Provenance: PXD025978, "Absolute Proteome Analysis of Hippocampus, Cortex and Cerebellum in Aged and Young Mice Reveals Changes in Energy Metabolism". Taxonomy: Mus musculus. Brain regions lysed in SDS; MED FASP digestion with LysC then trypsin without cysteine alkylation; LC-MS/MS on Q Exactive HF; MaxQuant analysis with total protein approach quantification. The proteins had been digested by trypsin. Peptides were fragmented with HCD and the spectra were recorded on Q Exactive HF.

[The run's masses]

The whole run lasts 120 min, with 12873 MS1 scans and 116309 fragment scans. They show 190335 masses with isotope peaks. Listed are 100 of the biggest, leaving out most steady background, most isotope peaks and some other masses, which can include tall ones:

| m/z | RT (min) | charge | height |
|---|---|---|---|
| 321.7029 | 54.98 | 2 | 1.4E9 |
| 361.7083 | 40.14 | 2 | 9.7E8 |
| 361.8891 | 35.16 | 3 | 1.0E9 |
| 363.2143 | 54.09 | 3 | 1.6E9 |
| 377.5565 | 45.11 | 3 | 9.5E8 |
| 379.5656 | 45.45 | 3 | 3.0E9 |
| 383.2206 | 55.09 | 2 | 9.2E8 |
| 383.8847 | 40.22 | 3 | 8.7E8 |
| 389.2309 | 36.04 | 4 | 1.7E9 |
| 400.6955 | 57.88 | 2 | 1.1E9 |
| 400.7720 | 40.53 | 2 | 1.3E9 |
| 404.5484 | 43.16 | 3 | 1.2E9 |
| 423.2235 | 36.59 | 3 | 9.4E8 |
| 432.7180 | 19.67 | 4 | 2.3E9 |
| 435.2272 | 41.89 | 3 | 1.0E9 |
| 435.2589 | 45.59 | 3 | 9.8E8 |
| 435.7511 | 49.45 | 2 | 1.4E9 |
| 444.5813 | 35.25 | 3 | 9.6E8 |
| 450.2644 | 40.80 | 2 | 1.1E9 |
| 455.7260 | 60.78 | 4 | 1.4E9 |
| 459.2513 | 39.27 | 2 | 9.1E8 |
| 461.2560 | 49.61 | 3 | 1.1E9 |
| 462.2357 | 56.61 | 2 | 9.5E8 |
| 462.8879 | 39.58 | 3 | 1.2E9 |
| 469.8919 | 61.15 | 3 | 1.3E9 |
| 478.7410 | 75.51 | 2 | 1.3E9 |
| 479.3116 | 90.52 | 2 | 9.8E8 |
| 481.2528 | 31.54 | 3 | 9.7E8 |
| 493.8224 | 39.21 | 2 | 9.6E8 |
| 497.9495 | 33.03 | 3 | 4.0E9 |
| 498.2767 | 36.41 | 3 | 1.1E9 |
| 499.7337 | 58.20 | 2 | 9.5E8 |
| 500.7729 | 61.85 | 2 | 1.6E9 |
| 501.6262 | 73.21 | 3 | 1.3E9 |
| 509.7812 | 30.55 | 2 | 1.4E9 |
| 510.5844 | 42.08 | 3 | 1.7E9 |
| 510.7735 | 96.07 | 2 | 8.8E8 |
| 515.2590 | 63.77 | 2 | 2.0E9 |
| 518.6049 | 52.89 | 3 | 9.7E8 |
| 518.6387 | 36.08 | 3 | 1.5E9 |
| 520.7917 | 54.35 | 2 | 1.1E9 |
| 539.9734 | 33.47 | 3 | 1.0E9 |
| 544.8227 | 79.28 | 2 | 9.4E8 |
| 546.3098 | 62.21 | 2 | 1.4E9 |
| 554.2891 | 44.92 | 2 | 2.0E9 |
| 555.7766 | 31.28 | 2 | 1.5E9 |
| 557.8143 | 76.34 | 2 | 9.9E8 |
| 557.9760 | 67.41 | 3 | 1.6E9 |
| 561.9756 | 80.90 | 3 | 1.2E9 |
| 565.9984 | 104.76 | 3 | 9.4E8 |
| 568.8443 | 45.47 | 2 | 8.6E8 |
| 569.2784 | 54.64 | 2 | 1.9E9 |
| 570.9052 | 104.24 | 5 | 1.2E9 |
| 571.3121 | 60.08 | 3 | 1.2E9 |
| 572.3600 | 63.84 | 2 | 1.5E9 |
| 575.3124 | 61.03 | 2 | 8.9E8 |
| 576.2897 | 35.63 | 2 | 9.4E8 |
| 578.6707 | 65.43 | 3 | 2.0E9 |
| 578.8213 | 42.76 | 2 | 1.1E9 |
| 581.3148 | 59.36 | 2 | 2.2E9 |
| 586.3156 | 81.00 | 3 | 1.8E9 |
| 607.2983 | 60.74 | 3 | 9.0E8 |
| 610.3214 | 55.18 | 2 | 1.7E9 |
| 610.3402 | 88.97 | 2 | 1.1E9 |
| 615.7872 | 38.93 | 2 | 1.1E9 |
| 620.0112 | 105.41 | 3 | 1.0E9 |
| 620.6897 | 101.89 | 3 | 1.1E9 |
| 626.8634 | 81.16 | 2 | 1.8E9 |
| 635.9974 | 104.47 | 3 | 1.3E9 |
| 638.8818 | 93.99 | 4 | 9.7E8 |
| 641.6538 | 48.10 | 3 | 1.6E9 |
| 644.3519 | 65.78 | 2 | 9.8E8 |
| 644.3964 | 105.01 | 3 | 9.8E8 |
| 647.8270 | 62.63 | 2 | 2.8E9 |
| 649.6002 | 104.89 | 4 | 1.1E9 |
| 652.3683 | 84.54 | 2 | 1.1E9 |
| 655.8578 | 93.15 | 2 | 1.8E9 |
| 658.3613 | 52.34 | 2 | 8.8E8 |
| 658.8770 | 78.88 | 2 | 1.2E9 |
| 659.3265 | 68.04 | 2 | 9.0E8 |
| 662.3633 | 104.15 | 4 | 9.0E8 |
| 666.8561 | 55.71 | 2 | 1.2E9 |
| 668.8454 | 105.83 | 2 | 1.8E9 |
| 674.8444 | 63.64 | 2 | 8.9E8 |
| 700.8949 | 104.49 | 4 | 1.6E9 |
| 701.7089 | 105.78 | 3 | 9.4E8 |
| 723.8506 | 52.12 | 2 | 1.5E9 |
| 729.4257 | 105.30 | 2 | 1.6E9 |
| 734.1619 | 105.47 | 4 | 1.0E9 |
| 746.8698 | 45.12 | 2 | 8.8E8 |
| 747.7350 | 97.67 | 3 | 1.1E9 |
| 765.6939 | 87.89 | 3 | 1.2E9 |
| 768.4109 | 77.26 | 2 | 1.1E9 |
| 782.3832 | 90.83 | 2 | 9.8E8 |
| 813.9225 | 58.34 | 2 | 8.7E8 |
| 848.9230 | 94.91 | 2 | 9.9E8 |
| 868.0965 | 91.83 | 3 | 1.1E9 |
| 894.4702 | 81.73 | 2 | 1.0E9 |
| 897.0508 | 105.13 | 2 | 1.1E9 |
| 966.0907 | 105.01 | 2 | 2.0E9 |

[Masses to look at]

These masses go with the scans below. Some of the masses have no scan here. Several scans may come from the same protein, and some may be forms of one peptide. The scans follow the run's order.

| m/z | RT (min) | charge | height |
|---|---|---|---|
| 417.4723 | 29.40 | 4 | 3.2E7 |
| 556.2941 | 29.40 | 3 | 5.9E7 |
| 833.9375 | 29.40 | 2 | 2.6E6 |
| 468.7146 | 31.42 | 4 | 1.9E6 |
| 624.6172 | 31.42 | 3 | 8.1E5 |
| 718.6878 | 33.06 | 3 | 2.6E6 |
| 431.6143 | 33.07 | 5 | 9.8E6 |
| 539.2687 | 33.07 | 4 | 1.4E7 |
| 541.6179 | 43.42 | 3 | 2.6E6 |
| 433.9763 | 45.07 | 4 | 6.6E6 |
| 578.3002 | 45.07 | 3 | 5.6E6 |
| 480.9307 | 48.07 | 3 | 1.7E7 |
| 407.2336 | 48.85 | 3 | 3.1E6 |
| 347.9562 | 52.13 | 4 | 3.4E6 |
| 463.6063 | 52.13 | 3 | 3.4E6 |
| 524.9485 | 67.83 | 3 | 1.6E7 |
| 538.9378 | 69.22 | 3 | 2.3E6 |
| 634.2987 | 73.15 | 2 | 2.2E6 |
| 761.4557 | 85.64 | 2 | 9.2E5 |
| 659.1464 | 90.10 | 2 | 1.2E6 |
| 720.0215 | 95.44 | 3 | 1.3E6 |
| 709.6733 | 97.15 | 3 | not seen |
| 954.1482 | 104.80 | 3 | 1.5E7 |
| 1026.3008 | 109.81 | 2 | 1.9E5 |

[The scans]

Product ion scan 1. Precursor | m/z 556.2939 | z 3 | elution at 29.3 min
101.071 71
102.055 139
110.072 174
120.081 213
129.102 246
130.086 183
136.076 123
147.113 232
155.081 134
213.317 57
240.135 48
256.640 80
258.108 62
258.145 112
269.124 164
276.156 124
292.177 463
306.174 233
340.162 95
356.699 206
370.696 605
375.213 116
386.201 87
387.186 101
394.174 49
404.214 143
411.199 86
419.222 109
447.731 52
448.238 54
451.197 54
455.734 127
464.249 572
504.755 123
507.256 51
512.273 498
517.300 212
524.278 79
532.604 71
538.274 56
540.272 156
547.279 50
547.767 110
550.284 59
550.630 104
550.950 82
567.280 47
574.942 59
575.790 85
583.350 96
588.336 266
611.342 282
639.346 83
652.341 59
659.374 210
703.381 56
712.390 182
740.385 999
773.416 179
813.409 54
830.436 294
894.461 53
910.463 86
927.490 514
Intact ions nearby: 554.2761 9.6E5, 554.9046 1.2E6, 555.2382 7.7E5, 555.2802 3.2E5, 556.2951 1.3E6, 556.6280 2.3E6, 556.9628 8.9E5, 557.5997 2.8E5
Best hit: FARHVEPGNAAIQEK
Confidence: 99%
Also possible: -
Peak assignments: 101.071 -> imm Q, 102.055 -> imm E, 110.072 -> imm H, 120.081 -> imm F, 129.102 -> y1-H2O, 130.086 -> y1-NH3, 147.113 -> y1, 155.081 -> int. PG, 256.640 -> b4 2+, 258.108 -> int. QE, 258.145 -> y2-H2O, 269.124 -> int. PGN, 276.156 -> y2, 306.174 -> b5 2+, 340.162 -> int. PGNA, 370.696 -> b6 2+, 375.213 -> b3, 386.201 -> y3-H2O, 387.186 -> y3-NH3, 404.214 -> y3, 411.199 -> int. PGNAA, 419.222 -> b7 2+, 447.731 -> b8 2+, 455.734 -> y9-NH3 2+, 464.249 -> y9 2+, 504.755 -> b9 2+, 512.273 -> b4, 517.300 -> y4, 540.272 -> b10 2+, 567.280 -> b11-NH3 2+, 575.790 -> b11 2+, 583.350 -> a5, 588.336 -> y5, 611.342 -> b5, 659.374 -> y6, 712.390 -> a6, 740.385 -> b6, 773.416 -> y7, 813.409 -> y8-NH3, 830.436 -> y8, 894.461 -> b8, 910.463 -> y9-NH3, 927.490 -> y9

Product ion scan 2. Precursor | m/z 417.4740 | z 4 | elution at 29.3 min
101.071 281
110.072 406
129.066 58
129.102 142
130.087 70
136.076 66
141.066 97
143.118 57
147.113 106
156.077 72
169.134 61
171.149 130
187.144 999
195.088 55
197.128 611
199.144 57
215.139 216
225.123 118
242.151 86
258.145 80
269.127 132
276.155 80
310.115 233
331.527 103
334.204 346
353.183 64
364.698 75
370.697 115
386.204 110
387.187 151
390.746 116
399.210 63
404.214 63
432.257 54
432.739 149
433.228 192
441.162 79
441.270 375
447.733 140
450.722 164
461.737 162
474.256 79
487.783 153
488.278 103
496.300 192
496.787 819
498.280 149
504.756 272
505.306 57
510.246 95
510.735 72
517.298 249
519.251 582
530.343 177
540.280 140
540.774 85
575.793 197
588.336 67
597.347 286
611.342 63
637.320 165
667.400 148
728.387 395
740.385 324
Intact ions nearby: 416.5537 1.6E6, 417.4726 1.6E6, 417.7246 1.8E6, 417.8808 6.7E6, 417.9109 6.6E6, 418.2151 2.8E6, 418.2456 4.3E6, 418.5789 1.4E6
Same neutral mass as scan 1, in a different charge state and at about the same time. Shared peaks include scan 1's b8 2+, b9 2+, b11 2+, y1, y2, y3, y4 and y5.
Best hit: FARHVEPGNAAIQEK
Confidence: 99%
Also possible: -
Peak assignments: 101.071 -> imm Q, 110.072 -> imm H, 129.102 -> y1-H2O, 130.087 -> y1-NH3, 147.113 -> y1, 258.145 -> y2-H2O, 269.127 -> int. PGN, 276.155 -> y2, 370.697 -> b6 2+, 386.204 -> y3-H2O, 387.187 -> y3-NH3, 404.214 -> y3, 447.733 -> b8 2+, 504.756 -> b9 2+, 517.298 -> y4, 575.793 -> b11 2+, 588.336 -> y5, 611.342 -> b5, 740.385 -> b6

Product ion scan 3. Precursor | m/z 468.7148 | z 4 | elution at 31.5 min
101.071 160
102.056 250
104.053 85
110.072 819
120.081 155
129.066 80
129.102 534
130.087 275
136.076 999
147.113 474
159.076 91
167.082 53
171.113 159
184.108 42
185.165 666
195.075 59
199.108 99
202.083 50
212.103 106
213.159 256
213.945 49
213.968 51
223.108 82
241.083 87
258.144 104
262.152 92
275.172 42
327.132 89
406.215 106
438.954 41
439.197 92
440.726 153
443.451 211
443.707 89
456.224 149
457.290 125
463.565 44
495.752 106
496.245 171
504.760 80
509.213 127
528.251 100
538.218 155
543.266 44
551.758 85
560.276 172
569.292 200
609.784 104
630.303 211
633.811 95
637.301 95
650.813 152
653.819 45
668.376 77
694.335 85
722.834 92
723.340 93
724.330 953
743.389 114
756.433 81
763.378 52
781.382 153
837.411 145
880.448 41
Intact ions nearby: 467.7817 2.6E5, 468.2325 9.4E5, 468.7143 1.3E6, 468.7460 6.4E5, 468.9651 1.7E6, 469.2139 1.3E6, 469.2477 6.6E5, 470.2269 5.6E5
Best hit: TPNDGSYEQHISHMQK
Confidence: 99%
Also possible: -
Peak assignments: 101.071 -> imm Q, 102.056 -> imm E, 104.053 -> imm M, 110.072 -> imm H, 129.102 -> y1-H2O, 130.087 -> y1-NH3, 136.076 -> imm Y, 147.113 -> y1, 171.113 -> a2, 184.108 -> int. PN-CO, 199.108 -> b2, 212.103 -> int. PN, 258.144 -> y2-NH3, 275.172 -> y2, 327.132 -> int. PND, 406.215 -> y3, 440.726 -> y7 2+, 443.451 -> y15 4+, 495.752 -> y8-H2O 2+, 496.245 -> y8-NH3 2+, 504.760 -> y8 2+, 543.266 -> y4, 560.276 -> y9-H2O 2+, 630.303 -> y5, 650.813 -> y10 2+, 694.335 -> y11 2+, 722.834 -> y12 2+, 723.340 -> y12 2+ iso1, 743.389 -> y6, 880.448 -> y7

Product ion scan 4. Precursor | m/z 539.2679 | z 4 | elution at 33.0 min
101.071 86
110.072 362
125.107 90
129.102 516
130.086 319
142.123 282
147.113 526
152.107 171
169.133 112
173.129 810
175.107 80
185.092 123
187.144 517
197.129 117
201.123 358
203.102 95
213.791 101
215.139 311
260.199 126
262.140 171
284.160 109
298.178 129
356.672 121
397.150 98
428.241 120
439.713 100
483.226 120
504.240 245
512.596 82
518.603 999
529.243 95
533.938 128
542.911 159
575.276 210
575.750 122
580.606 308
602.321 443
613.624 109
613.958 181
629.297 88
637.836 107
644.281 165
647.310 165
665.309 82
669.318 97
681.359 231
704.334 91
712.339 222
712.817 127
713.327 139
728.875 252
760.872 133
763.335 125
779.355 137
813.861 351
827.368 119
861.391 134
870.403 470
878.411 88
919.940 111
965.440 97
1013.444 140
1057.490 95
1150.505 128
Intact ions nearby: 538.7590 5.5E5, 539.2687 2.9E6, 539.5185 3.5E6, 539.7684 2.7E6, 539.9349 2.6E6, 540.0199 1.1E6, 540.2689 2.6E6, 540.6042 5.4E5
Best hit: LTTVLTTHHHWDHAGGNEK
Confidence: 99%
Also possible: -
Peak assignments: 110.072 -> imm H, 129.102 -> y1-H2O, 130.086 -> y1-NH3, 147.113 -> y1, 173.129 -> int. TV-CO, 175.107 -> int. TT-CO, 185.092 -> int. TT-H2O, 187.144 -> a2, 197.129 -> b2-H2O, 201.123 -> int. TV, 203.102 -> int. TT, 215.139 -> b2, 298.178 -> b3-H2O, 356.672 -> y7 2+, 504.240 -> y5, 542.911 -> y14 3+, 575.276 -> y6, 575.750 -> y10 2+, 580.606 -> y15 3+, 613.624 -> y16 3+, 613.958 -> y16 3+ iso1, 644.281 -> y11 2+, 647.310 -> y17 3+, 712.339 -> y7, 712.817 -> y12 2+, 763.335 -> y13 2+, 813.861 -> y14 2+, 827.368 -> y8, 861.391 -> y15-H2O 2+, 870.403 -> y15 2+, 919.940 -> y16 2+, 1013.444 -> y9, 1150.505 -> y10

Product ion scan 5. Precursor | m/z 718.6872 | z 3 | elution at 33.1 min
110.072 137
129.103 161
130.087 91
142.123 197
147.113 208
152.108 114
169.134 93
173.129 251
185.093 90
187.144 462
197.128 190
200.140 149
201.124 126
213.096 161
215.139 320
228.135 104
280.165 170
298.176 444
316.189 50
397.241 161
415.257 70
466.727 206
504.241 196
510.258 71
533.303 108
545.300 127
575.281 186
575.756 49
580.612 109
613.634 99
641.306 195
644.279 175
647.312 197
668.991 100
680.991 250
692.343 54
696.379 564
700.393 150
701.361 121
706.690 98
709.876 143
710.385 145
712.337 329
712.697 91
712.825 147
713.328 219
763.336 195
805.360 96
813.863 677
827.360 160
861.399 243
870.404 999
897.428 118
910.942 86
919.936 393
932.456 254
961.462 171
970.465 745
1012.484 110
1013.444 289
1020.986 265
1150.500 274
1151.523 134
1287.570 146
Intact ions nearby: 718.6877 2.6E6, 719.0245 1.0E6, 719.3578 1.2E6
The same neutral mass as scan 4, at another charge and at about the same time. Shared peaks include scan 4's y10 2+, y11 2+, y12 2+, y13 2+, y14 2+, y15 2+, y16 2+ and y17 3+.
Best hit: LTTVLTTHHHWDHAGGNEK
Confidence: 99%
Also possible: -
Peak assignments: 110.072 -> imm H, 129.103 -> y1-H2O, 130.087 -> y1-NH3, 147.113 -> y1, 173.129 -> int. TV-CO, 187.144 -> a2, 197.128 -> b2-H2O, 201.124 -> int. TV, 215.139 -> b2, 298.176 -> b3-H2O, 316.189 -> b3, 397.241 -> b4-H2O, 415.257 -> b4, 504.241 -> y5, 575.281 -> y6, 575.756 -> y10 2+, 644.279 -> y11 2+, 647.312 -> y17 3+, 680.991 -> y18 3+, 712.337 -> y7, 712.697 -> parent-H2O 3+, 712.825 -> y12 2+, 713.328 -> y12 2+ iso1, 763.336 -> y13 2+, 805.360 -> y14-NH3 2+, 813.863 -> y14 2+, 827.360 -> y8, 861.399 -> y15-H2O 2+, 870.404 -> y15 2+, 910.942 -> y16-H2O 2+, 919.936 -> y16 2+, 961.462 -> y17-H2O 2+, 970.465 -> y17 2+, 1012.484 -> y18-NH3 2+, 1013.444 -> y9, 1020.986 -> y18 2+, 1150.500 -> y10, 1287.570 -> y11

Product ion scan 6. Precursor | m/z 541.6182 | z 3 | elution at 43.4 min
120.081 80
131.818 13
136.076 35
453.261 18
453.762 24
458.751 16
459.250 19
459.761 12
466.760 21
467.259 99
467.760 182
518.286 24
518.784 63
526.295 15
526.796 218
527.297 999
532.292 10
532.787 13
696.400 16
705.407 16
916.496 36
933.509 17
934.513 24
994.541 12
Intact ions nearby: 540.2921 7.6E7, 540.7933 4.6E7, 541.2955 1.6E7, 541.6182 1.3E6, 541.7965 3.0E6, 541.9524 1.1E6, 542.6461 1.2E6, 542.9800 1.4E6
Best hit: ATEYLQPNPAYRAK as its M+1 isotope
Confidence: 50%
Also possible: something else, 50%
Peak assignments: 136.076 -> imm Y, 458.751 -> y8 2+, 459.250 -> y8 2+ iso1, 705.407 -> y6, 916.496 -> y8

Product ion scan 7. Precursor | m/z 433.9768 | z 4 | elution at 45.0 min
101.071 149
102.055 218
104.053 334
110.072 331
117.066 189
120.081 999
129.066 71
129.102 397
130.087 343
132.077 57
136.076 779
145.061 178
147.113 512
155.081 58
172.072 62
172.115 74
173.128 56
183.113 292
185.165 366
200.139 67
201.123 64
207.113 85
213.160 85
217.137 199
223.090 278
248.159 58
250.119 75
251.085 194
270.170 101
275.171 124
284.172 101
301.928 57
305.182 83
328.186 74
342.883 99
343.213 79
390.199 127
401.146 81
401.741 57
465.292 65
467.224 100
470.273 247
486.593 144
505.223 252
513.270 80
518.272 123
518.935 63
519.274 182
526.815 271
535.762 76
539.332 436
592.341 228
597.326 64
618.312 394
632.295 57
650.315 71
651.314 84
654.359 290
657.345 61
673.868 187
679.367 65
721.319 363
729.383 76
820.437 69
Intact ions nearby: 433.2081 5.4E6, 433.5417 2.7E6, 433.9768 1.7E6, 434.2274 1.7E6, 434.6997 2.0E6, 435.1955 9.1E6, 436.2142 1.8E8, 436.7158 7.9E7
Best hit: SGNQYMLHRVIEGTK
Confidence: 99%
Also possible: -
Peak assignments: 101.071 -> imm Q, 102.055 -> imm E, 104.053 -> imm M, 110.072 -> imm H, 117.066 -> a2, 129.102 -> y1-H2O, 130.087 -> y1-NH3, 136.076 -> imm Y, 145.061 -> b2, 147.113 -> y1, 248.159 -> y2, 305.182 -> y3, 401.741 -> y7 2+, 470.273 -> y8 2+, 526.815 -> y9 2+, 592.341 -> y10 2+, 673.868 -> y11 2+, 729.383 -> y12-NH3 2+

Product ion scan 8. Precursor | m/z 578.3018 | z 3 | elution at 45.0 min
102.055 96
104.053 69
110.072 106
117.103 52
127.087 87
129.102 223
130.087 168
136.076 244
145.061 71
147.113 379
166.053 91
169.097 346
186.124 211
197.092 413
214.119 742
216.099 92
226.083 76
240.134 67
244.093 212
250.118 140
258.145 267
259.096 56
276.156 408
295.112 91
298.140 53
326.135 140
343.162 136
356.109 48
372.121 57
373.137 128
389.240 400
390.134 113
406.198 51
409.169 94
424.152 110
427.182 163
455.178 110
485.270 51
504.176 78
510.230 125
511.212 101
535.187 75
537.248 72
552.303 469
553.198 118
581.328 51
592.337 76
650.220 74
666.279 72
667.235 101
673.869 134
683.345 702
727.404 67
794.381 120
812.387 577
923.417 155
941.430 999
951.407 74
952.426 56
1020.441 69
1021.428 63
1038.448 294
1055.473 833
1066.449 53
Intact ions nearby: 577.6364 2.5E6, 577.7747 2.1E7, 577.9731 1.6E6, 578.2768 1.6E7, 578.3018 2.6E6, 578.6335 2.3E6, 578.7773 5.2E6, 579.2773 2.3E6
The same neutral mass as scan 7, at another charge and at about the same time. The peaks in common include scan 7's b2, y1, y10 2+ and y11 2+.
Best hit: SGNQYMLHRVIEGTK
Confidence: 90%
Also possible: -
Peak assignments: 102.055 -> imm E, 104.053 -> imm M, 110.072 -> imm H, 129.102 -> y1-H2O, 130.087 -> y1-NH3, 136.076 -> imm Y, 145.061 -> b2, 147.113 -> y1, 592.337 -> y10 2+, 673.869 -> y11 2+
Probably co-isolated: VNEEMYIEK (2+, m/z 577.78): 214.119 -> b2, 276.156 -> y2, 343.162 -> b3, 389.240 -> y3, 552.303 -> y4, 683.345 -> y5, 812.387 -> y6, 941.430 -> y7, 1055.473 -> y8

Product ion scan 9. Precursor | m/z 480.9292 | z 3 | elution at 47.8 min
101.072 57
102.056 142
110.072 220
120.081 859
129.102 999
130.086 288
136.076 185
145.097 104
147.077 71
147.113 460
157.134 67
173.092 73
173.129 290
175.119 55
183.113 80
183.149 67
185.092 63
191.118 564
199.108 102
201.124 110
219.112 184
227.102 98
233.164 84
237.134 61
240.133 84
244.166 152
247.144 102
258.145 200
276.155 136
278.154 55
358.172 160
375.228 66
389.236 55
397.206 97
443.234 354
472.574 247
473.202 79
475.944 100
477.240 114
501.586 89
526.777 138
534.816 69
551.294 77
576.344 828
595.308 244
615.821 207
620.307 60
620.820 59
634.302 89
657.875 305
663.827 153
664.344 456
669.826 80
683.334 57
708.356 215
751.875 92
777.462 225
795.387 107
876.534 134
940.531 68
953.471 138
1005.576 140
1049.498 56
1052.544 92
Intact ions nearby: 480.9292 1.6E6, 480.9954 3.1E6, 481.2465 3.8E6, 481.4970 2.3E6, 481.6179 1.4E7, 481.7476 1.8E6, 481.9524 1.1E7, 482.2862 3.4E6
Best hit: IPDEELRQALEK
Confidence: 75%
Also possible: IPEEEIRQAVEK, 15%
The evidence is split between these peptides.
Peak assignments, taking the likeliest candidate: 101.072 -> imm Q, 102.056 -> imm E, 129.102 -> y1-H2O, 130.086 -> y1-NH3, 147.113 -> y1, 183.149 -> a2, 258.145 -> y2-H2O, 276.155 -> y2, 389.236 -> y3, 443.234 -> y11 3+, 526.777 -> b9 2+, 615.821 -> y10 2+, 664.344 -> y11 2+, 1052.544 -> b9

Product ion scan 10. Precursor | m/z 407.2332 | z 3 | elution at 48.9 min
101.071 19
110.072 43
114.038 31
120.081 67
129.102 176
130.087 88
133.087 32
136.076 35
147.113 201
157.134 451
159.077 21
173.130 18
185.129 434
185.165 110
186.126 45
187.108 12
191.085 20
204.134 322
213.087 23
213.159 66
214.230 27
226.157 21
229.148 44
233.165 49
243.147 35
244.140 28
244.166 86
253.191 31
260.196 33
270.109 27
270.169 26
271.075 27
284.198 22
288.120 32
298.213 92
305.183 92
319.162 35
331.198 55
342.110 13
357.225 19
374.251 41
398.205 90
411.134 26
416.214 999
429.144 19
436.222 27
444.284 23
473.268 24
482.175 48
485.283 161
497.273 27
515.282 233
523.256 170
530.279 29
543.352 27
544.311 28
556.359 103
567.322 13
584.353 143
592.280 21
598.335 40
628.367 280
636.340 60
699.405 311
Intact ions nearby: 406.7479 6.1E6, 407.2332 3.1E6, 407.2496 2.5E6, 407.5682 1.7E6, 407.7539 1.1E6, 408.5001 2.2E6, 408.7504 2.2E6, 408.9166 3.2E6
Best hit: SRIQVLSMTGK
Confidence: 99%
Also possible: -
Peak assignments: 101.071 -> imm Q, 129.102 -> y1-H2O, 130.087 -> y1-NH3, 147.113 -> y1, 186.126 -> y2-H2O, 187.108 -> y2-NH3, 204.134 -> y2, 243.147 -> b4 2+, 244.140 -> b2, 305.183 -> y3, 357.225 -> b3, 436.222 -> y4, 485.283 -> b4, 523.256 -> y5, 556.359 -> a5, 567.322 -> b5-NH3, 584.353 -> b5, 636.340 -> y6

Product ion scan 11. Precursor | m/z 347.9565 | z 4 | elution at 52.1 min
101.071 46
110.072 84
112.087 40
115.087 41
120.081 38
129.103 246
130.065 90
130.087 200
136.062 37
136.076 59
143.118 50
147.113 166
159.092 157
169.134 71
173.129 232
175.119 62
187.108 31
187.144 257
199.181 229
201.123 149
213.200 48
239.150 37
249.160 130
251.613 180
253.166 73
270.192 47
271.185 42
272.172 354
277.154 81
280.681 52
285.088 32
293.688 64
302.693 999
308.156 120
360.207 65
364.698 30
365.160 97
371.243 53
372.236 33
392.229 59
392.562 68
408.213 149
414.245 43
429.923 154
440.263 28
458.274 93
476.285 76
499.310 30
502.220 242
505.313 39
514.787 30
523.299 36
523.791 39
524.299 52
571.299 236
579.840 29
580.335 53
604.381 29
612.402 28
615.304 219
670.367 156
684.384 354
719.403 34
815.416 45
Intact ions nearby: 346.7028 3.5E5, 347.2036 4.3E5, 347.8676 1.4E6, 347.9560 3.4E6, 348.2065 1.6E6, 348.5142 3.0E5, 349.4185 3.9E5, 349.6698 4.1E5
Best hit: TIRIWDVRTTK
Confidence: 99%
Also possible: -
Peak assignments: 112.087 -> imm R-NH3, 129.103 -> y1-H2O, 130.087 -> y1-NH3, 147.113 -> y1, 159.092 -> imm W, 187.144 -> a2, 293.688 -> y5-H2O 2+, 302.693 -> y5 2+, 360.207 -> y6 2+, 371.243 -> b3, 392.229 -> y9 3+, 392.562 -> y9 3+ iso1, 429.923 -> y10 3+, 458.274 -> int. VRTT, 505.313 -> y4, 571.299 -> int. RIWD, 604.381 -> y5, 719.403 -> y6

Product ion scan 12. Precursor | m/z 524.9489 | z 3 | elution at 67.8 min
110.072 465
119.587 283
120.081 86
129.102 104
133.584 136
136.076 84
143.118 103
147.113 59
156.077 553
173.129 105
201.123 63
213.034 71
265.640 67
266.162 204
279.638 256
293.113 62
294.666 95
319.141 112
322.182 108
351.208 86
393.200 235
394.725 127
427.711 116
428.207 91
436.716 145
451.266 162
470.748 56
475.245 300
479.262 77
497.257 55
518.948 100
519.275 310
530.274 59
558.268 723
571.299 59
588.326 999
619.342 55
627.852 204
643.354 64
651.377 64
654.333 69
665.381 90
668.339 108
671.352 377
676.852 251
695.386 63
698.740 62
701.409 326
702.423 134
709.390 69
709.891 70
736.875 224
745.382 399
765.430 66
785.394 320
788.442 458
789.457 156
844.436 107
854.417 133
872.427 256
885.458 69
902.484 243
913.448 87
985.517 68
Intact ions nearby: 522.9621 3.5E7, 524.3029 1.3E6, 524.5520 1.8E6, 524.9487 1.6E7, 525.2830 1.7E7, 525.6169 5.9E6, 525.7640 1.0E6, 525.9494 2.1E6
Best hit: unassigned

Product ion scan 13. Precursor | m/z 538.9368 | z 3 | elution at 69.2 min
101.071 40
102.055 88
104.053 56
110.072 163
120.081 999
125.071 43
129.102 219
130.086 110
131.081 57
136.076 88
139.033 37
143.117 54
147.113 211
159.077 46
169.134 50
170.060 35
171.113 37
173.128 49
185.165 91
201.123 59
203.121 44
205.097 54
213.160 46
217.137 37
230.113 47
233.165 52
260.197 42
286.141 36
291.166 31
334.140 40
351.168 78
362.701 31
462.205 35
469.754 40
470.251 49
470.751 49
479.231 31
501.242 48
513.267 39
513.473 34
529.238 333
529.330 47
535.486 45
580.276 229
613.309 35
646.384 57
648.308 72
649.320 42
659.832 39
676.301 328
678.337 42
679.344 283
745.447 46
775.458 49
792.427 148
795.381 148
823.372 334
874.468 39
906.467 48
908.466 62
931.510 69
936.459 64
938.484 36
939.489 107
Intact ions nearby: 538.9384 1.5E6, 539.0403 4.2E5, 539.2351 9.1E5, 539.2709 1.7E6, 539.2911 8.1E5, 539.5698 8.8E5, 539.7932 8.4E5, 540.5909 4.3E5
Best hit: RENEFFIVTQTCK
Confidence: 99%
Also possible: -
Peak assignments: 101.071 -> imm Q, 102.055 -> imm E, 120.081 -> imm F, 129.102 -> y1-H2O, 130.086 -> y1-NH3, 147.113 -> y1, 173.128 -> int. VT-CO, 185.165 -> int. IV-CO, 201.123 -> int. VT, 213.160 -> int. IV, 230.113 -> int. TQ, 334.140 -> y3-NH3, 351.168 -> y3, 462.205 -> y4-NH3, 470.251 -> y8 2+, 470.751 -> y8 2+ iso1, 479.231 -> y4, 501.242 -> a4, 529.238 -> b4, 580.276 -> y5, 648.308 -> a5, 676.301 -> b5, 679.344 -> y6, 792.427 -> y7, 795.381 -> a6, 823.372 -> b6, 908.466 -> a7, 936.459 -> b7, 939.489 -> y8

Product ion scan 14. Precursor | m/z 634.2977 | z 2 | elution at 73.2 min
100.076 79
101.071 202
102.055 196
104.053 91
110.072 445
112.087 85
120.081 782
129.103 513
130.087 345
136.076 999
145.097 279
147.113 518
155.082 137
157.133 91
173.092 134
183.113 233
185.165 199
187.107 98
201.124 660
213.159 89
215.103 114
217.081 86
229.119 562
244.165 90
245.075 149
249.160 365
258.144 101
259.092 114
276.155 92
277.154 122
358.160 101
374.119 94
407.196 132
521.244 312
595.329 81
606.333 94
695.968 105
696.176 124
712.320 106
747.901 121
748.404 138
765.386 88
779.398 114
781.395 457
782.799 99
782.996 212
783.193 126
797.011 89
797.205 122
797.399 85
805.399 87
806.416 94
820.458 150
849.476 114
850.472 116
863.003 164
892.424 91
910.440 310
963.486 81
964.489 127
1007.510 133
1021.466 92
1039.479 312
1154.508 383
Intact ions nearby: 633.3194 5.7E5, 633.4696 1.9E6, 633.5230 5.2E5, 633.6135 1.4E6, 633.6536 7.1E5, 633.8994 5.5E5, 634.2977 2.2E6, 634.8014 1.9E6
Best hit: LDEEFLNMEK
Confidence: 99%
Also possible: -
Peak assignments: 102.055 -> imm E, 104.053 -> imm M, 120.081 -> imm F, 129.103 -> y1-H2O, 130.087 -> y1-NH3, 147.113 -> y1, 201.124 -> a2, 217.081 -> int. DE-CO, 229.119 -> b2, 245.075 -> int. DE, 258.144 -> y2-H2O, 259.092 -> int. EE, 276.155 -> y2, 358.160 -> b3, 374.119 -> int. DEE, 407.196 -> y3, 521.244 -> y4, 781.395 -> y6, 892.424 -> y7-H2O, 910.440 -> y7, 1021.466 -> y8-H2O, 1039.479 -> y8, 1154.508 -> y9

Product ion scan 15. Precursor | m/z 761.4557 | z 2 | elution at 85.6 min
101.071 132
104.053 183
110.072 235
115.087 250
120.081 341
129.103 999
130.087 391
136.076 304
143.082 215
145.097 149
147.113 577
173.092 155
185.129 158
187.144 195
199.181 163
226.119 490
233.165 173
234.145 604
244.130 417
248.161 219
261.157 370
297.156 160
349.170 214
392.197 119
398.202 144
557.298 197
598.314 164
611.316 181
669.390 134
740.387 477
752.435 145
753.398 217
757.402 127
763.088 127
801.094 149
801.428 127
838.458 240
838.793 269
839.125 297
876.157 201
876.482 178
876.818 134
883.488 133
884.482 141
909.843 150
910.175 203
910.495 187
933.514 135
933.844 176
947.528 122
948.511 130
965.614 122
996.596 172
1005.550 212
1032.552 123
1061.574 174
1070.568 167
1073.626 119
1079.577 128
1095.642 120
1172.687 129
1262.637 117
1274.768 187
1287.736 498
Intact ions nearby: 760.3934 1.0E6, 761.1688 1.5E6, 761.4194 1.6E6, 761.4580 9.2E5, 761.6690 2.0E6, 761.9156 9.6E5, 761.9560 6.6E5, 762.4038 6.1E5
Best hit: ALLEVLGRLPPDTK
Confidence: 99%
Also possible: -
Peak assignments: 129.103 -> y1-H2O, 130.087 -> y1-NH3, 147.113 -> y1, 185.129 -> b2, 248.161 -> y2, 557.298 -> y5, 669.390 -> y12 2+, 752.435 -> parent-H2O 2+, 883.488 -> y8, 965.614 -> b9, 996.596 -> y9, 1095.642 -> y10, 1274.768 -> b12

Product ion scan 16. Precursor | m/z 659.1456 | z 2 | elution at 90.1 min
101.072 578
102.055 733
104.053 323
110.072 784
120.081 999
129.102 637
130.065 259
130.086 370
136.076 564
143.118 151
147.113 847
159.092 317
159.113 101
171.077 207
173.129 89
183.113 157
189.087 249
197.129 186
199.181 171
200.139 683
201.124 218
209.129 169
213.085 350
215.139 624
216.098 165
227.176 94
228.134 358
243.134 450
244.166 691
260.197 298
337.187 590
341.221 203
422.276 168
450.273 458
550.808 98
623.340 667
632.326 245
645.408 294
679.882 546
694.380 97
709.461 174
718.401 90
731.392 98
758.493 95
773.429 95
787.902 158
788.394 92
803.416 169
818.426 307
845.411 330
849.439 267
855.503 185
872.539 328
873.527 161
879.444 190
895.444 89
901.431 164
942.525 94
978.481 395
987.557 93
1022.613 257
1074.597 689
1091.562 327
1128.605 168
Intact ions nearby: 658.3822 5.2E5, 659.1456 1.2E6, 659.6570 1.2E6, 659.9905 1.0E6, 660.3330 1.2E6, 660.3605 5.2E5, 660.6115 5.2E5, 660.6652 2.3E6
Best hit: none found
A peptide near this m/z would explain some peaks: NLIEMSELEIK (2+, m/z 659.85): 147.113 -> y1, 228.134 -> b2, 260.197 -> y2, 341.221 -> b3, 718.401 -> y6, 849.439 -> y7, 978.481 -> y8, 1091.562 -> y9

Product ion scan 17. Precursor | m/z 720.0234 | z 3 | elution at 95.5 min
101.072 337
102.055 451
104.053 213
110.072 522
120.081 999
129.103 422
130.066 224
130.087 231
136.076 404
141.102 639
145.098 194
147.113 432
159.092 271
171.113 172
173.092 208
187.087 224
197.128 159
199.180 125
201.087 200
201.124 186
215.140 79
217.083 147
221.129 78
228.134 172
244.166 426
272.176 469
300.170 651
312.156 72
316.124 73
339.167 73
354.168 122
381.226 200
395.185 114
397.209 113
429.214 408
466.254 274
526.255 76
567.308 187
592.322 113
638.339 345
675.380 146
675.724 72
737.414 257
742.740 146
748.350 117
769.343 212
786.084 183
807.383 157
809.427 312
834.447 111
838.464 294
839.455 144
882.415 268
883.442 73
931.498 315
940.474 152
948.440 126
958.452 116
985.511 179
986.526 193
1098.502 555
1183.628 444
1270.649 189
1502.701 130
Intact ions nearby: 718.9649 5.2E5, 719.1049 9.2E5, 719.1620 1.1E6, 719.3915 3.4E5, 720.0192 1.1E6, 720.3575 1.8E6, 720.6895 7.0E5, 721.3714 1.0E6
Best hit: LWEVQCESPTFTVAWHPK
Confidence: 99%
Also possible: -
Peak assignments: 101.072 -> imm Q, 102.055 -> imm E, 110.072 -> imm H, 120.081 -> imm F, 129.103 -> y1-H2O, 130.087 -> y1-NH3, 147.113 -> y1, 159.092 -> imm W, 171.113 -> int. VA, 201.124 -> int. TV, 217.083 -> int. ES, 228.134 -> int. VQ, 244.166 -> y2, 272.176 -> a2, 300.170 -> b2, 381.226 -> y3, 395.185 -> int. AWH, 429.214 -> b3, 567.308 -> y4, 592.322 -> y10 2+, 638.339 -> y5, 737.414 -> y6, 807.383 -> y14-NH3 2+, 838.464 -> y7, 985.511 -> y8, 1183.628 -> y10, 1270.649 -> y11, 1502.701 -> y13
Probably co-isolated: TAFDEAIAELDTLNEESYK (3+, m/z 720.34): 173.092 -> b2, 397.209 -> y3, 526.255 -> y4, 748.350 -> b7, 769.343 -> y6, 1098.502 -> y9

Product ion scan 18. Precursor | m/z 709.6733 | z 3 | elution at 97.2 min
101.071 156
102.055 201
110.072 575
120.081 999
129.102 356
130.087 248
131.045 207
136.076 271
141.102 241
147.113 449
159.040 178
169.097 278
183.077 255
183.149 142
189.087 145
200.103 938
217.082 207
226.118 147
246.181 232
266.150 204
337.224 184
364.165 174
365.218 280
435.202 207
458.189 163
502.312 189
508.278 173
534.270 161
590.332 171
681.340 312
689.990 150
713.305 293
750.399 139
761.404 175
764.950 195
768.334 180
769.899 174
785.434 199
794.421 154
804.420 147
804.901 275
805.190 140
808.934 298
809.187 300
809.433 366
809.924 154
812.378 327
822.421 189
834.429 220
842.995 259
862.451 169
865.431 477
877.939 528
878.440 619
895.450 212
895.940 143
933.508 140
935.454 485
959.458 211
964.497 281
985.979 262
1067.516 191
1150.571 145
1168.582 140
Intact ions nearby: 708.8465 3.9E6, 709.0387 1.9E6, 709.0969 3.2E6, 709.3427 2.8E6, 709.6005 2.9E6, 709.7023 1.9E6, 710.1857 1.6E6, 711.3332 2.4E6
Best hit: PGSSEPSAVFTGDTLFVAGCGK
Confidence: 99%
Also possible: -
Peak assignments: 102.055 -> imm E, 120.081 -> imm F, 129.102 -> y1-H2O, 130.087 -> y1-NH3, 147.113 -> y1, 364.165 -> y4, 435.202 -> y5, 458.189 -> b5, 534.270 -> y6, 681.340 -> y7, 713.305 -> b8, 794.421 -> y8, 812.378 -> b9, 878.440 -> y9-NH3, 959.458 -> b10, 1067.516 -> y11, 1150.571 -> y12-H2O, 1168.582 -> y12

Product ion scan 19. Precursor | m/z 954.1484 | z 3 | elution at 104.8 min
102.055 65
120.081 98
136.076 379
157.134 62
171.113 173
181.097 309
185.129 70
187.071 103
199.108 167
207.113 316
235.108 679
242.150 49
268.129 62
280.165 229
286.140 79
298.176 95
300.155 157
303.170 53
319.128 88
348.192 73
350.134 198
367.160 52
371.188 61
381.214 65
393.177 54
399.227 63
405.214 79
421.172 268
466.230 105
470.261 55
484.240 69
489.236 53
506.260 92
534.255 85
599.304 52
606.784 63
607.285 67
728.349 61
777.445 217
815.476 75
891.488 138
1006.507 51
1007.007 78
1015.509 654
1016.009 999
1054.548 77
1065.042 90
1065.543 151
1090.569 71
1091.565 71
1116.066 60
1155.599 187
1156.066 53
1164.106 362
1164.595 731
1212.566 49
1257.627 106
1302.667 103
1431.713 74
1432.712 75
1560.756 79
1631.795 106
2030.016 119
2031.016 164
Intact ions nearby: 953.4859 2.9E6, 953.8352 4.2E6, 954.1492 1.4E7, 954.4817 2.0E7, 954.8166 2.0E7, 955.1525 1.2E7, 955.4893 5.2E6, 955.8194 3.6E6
Best hit: YAIGEPTVPSTLAEEFTYNPFMRVK
Confidence: 99%
Also possible: -
Peak assignments: 102.055 -> imm E, 120.081 -> imm F, 136.076 -> imm Y, 157.134 -> int. AI-CO, 171.113 -> int. IG, 181.097 -> int. PT-H2O, 185.129 -> int. AI, 187.071 -> int. GE, 199.108 -> int. PT, 207.113 -> a2, 235.108 -> b2, 242.150 -> int. AIG, 268.129 -> int. PST-H2O, 280.165 -> int. PTV-H2O, 286.140 -> int. PST, 298.176 -> int. PTV, 300.155 -> int. IGE, 348.192 -> b3, 399.227 -> int. PSTL, 405.214 -> b4, 470.261 -> int. PSTLA, 506.260 -> a5, 534.255 -> b5, 599.304 -> int. PSTLAE, 777.445 -> y6, 891.488 -> y7, 1006.507 -> y17-H2O 2+, 1007.007 -> y17-H2O 2+ iso1, 1015.509 -> b10, 1054.548 -> y8, 1065.042 -> y18 2+, 1065.543 -> y18 2+ iso1, 1155.599 -> y9, 1302.667 -> y10, 1431.713 -> y11, 1432.712 -> y11 iso1, 1560.756 -> y12, 1631.795 -> y13, 2030.016 -> y17, 2031.016 -> y17 iso1

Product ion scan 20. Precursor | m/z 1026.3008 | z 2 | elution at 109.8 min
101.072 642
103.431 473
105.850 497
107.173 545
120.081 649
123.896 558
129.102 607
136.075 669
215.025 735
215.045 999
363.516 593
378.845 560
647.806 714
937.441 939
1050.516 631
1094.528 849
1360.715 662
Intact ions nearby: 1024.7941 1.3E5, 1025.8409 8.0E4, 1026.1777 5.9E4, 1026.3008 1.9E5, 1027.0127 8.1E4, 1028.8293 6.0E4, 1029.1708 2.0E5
Best hit: not identified

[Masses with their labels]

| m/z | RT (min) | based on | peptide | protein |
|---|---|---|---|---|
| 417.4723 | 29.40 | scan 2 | FARHVEPGNAAIQEK | Hagh |
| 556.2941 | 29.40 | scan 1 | FARHVEPGNAAIQEK | Hagh |
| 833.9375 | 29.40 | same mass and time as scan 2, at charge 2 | FARHVEPGNAAIQEK | Hagh |
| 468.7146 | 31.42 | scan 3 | TPNDGSYEQHISHMQK | C2cd5 |
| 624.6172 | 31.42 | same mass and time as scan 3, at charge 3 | TPNDGSYEQHISHMQK | C2cd5 |
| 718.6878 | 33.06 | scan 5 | LTTVLTTHHHWDHAGGNEK | Hagh |
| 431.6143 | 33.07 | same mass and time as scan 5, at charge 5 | LTTVLTTHHHWDHAGGNEK | Hagh |
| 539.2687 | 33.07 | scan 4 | LTTVLTTHHHWDHAGGNEK | Hagh |
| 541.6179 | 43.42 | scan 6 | ATEYLQPNPAYRAK as its M+1 isotope (only a guess) | Sh3gl3, if the peptide is right |
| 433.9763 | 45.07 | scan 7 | SGNQYMLHRVIEGTK | Kng1 |
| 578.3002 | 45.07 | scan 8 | SGNQYMLHRVIEGTK | Kng1 |
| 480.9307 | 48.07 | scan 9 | IPDEELRQALEK (uncertain) | Sh3gl2 (or a close relative), if the peptide is right |
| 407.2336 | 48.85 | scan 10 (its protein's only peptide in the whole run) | SRIQVLSMTGK | Slc25a15 (rests on one peptide) |
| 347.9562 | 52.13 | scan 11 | TIRIWDVRTTK | Thoc3 |
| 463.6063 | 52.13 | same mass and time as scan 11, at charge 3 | TIRIWDVRTTK | Thoc3 |
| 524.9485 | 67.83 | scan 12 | unassigned | - |
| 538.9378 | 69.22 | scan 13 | RENEFFIVTQTCK | Kng1 |
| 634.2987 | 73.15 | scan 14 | LDEEFLNMEK | Sh3gl3 |
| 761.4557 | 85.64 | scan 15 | ALLEVLGRLPPDTK | Hagh |
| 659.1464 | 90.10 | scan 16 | unassigned | - |
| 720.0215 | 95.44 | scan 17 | LWEVQCESPTFTVAWHPK | Thoc3 |
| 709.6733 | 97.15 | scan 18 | PGSSEPSAVFTGDTLFVAGCGK | Hagh |
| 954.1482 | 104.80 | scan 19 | YAIGEPTVPSTLAEEFTYNPFMRVK | Hagh |
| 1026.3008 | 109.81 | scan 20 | unassigned | - |

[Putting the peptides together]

- Scans 1, 2, 4, 5, 15, 18 and 19: 5 peptides of Hydroxyacylglutathione hydrolase, mitochondrial (Hagh, Q99KB8). These scans cover residues 96-114, 171-192, 204-217, 231-245 and 253-277 of its 309 residues.
- Scans 7, 8 and 13: 2 peptides of Kininogen-1 (Kng1, O08677). These scans cover residues 50-64 and 114-126 of its 661 residues.
- Scans 11 and 17: 2 peptides of THO complex subunit 3 (Thoc3, Q8VE80). These scans cover residues 123-133 and 301-318 of its 351 residues.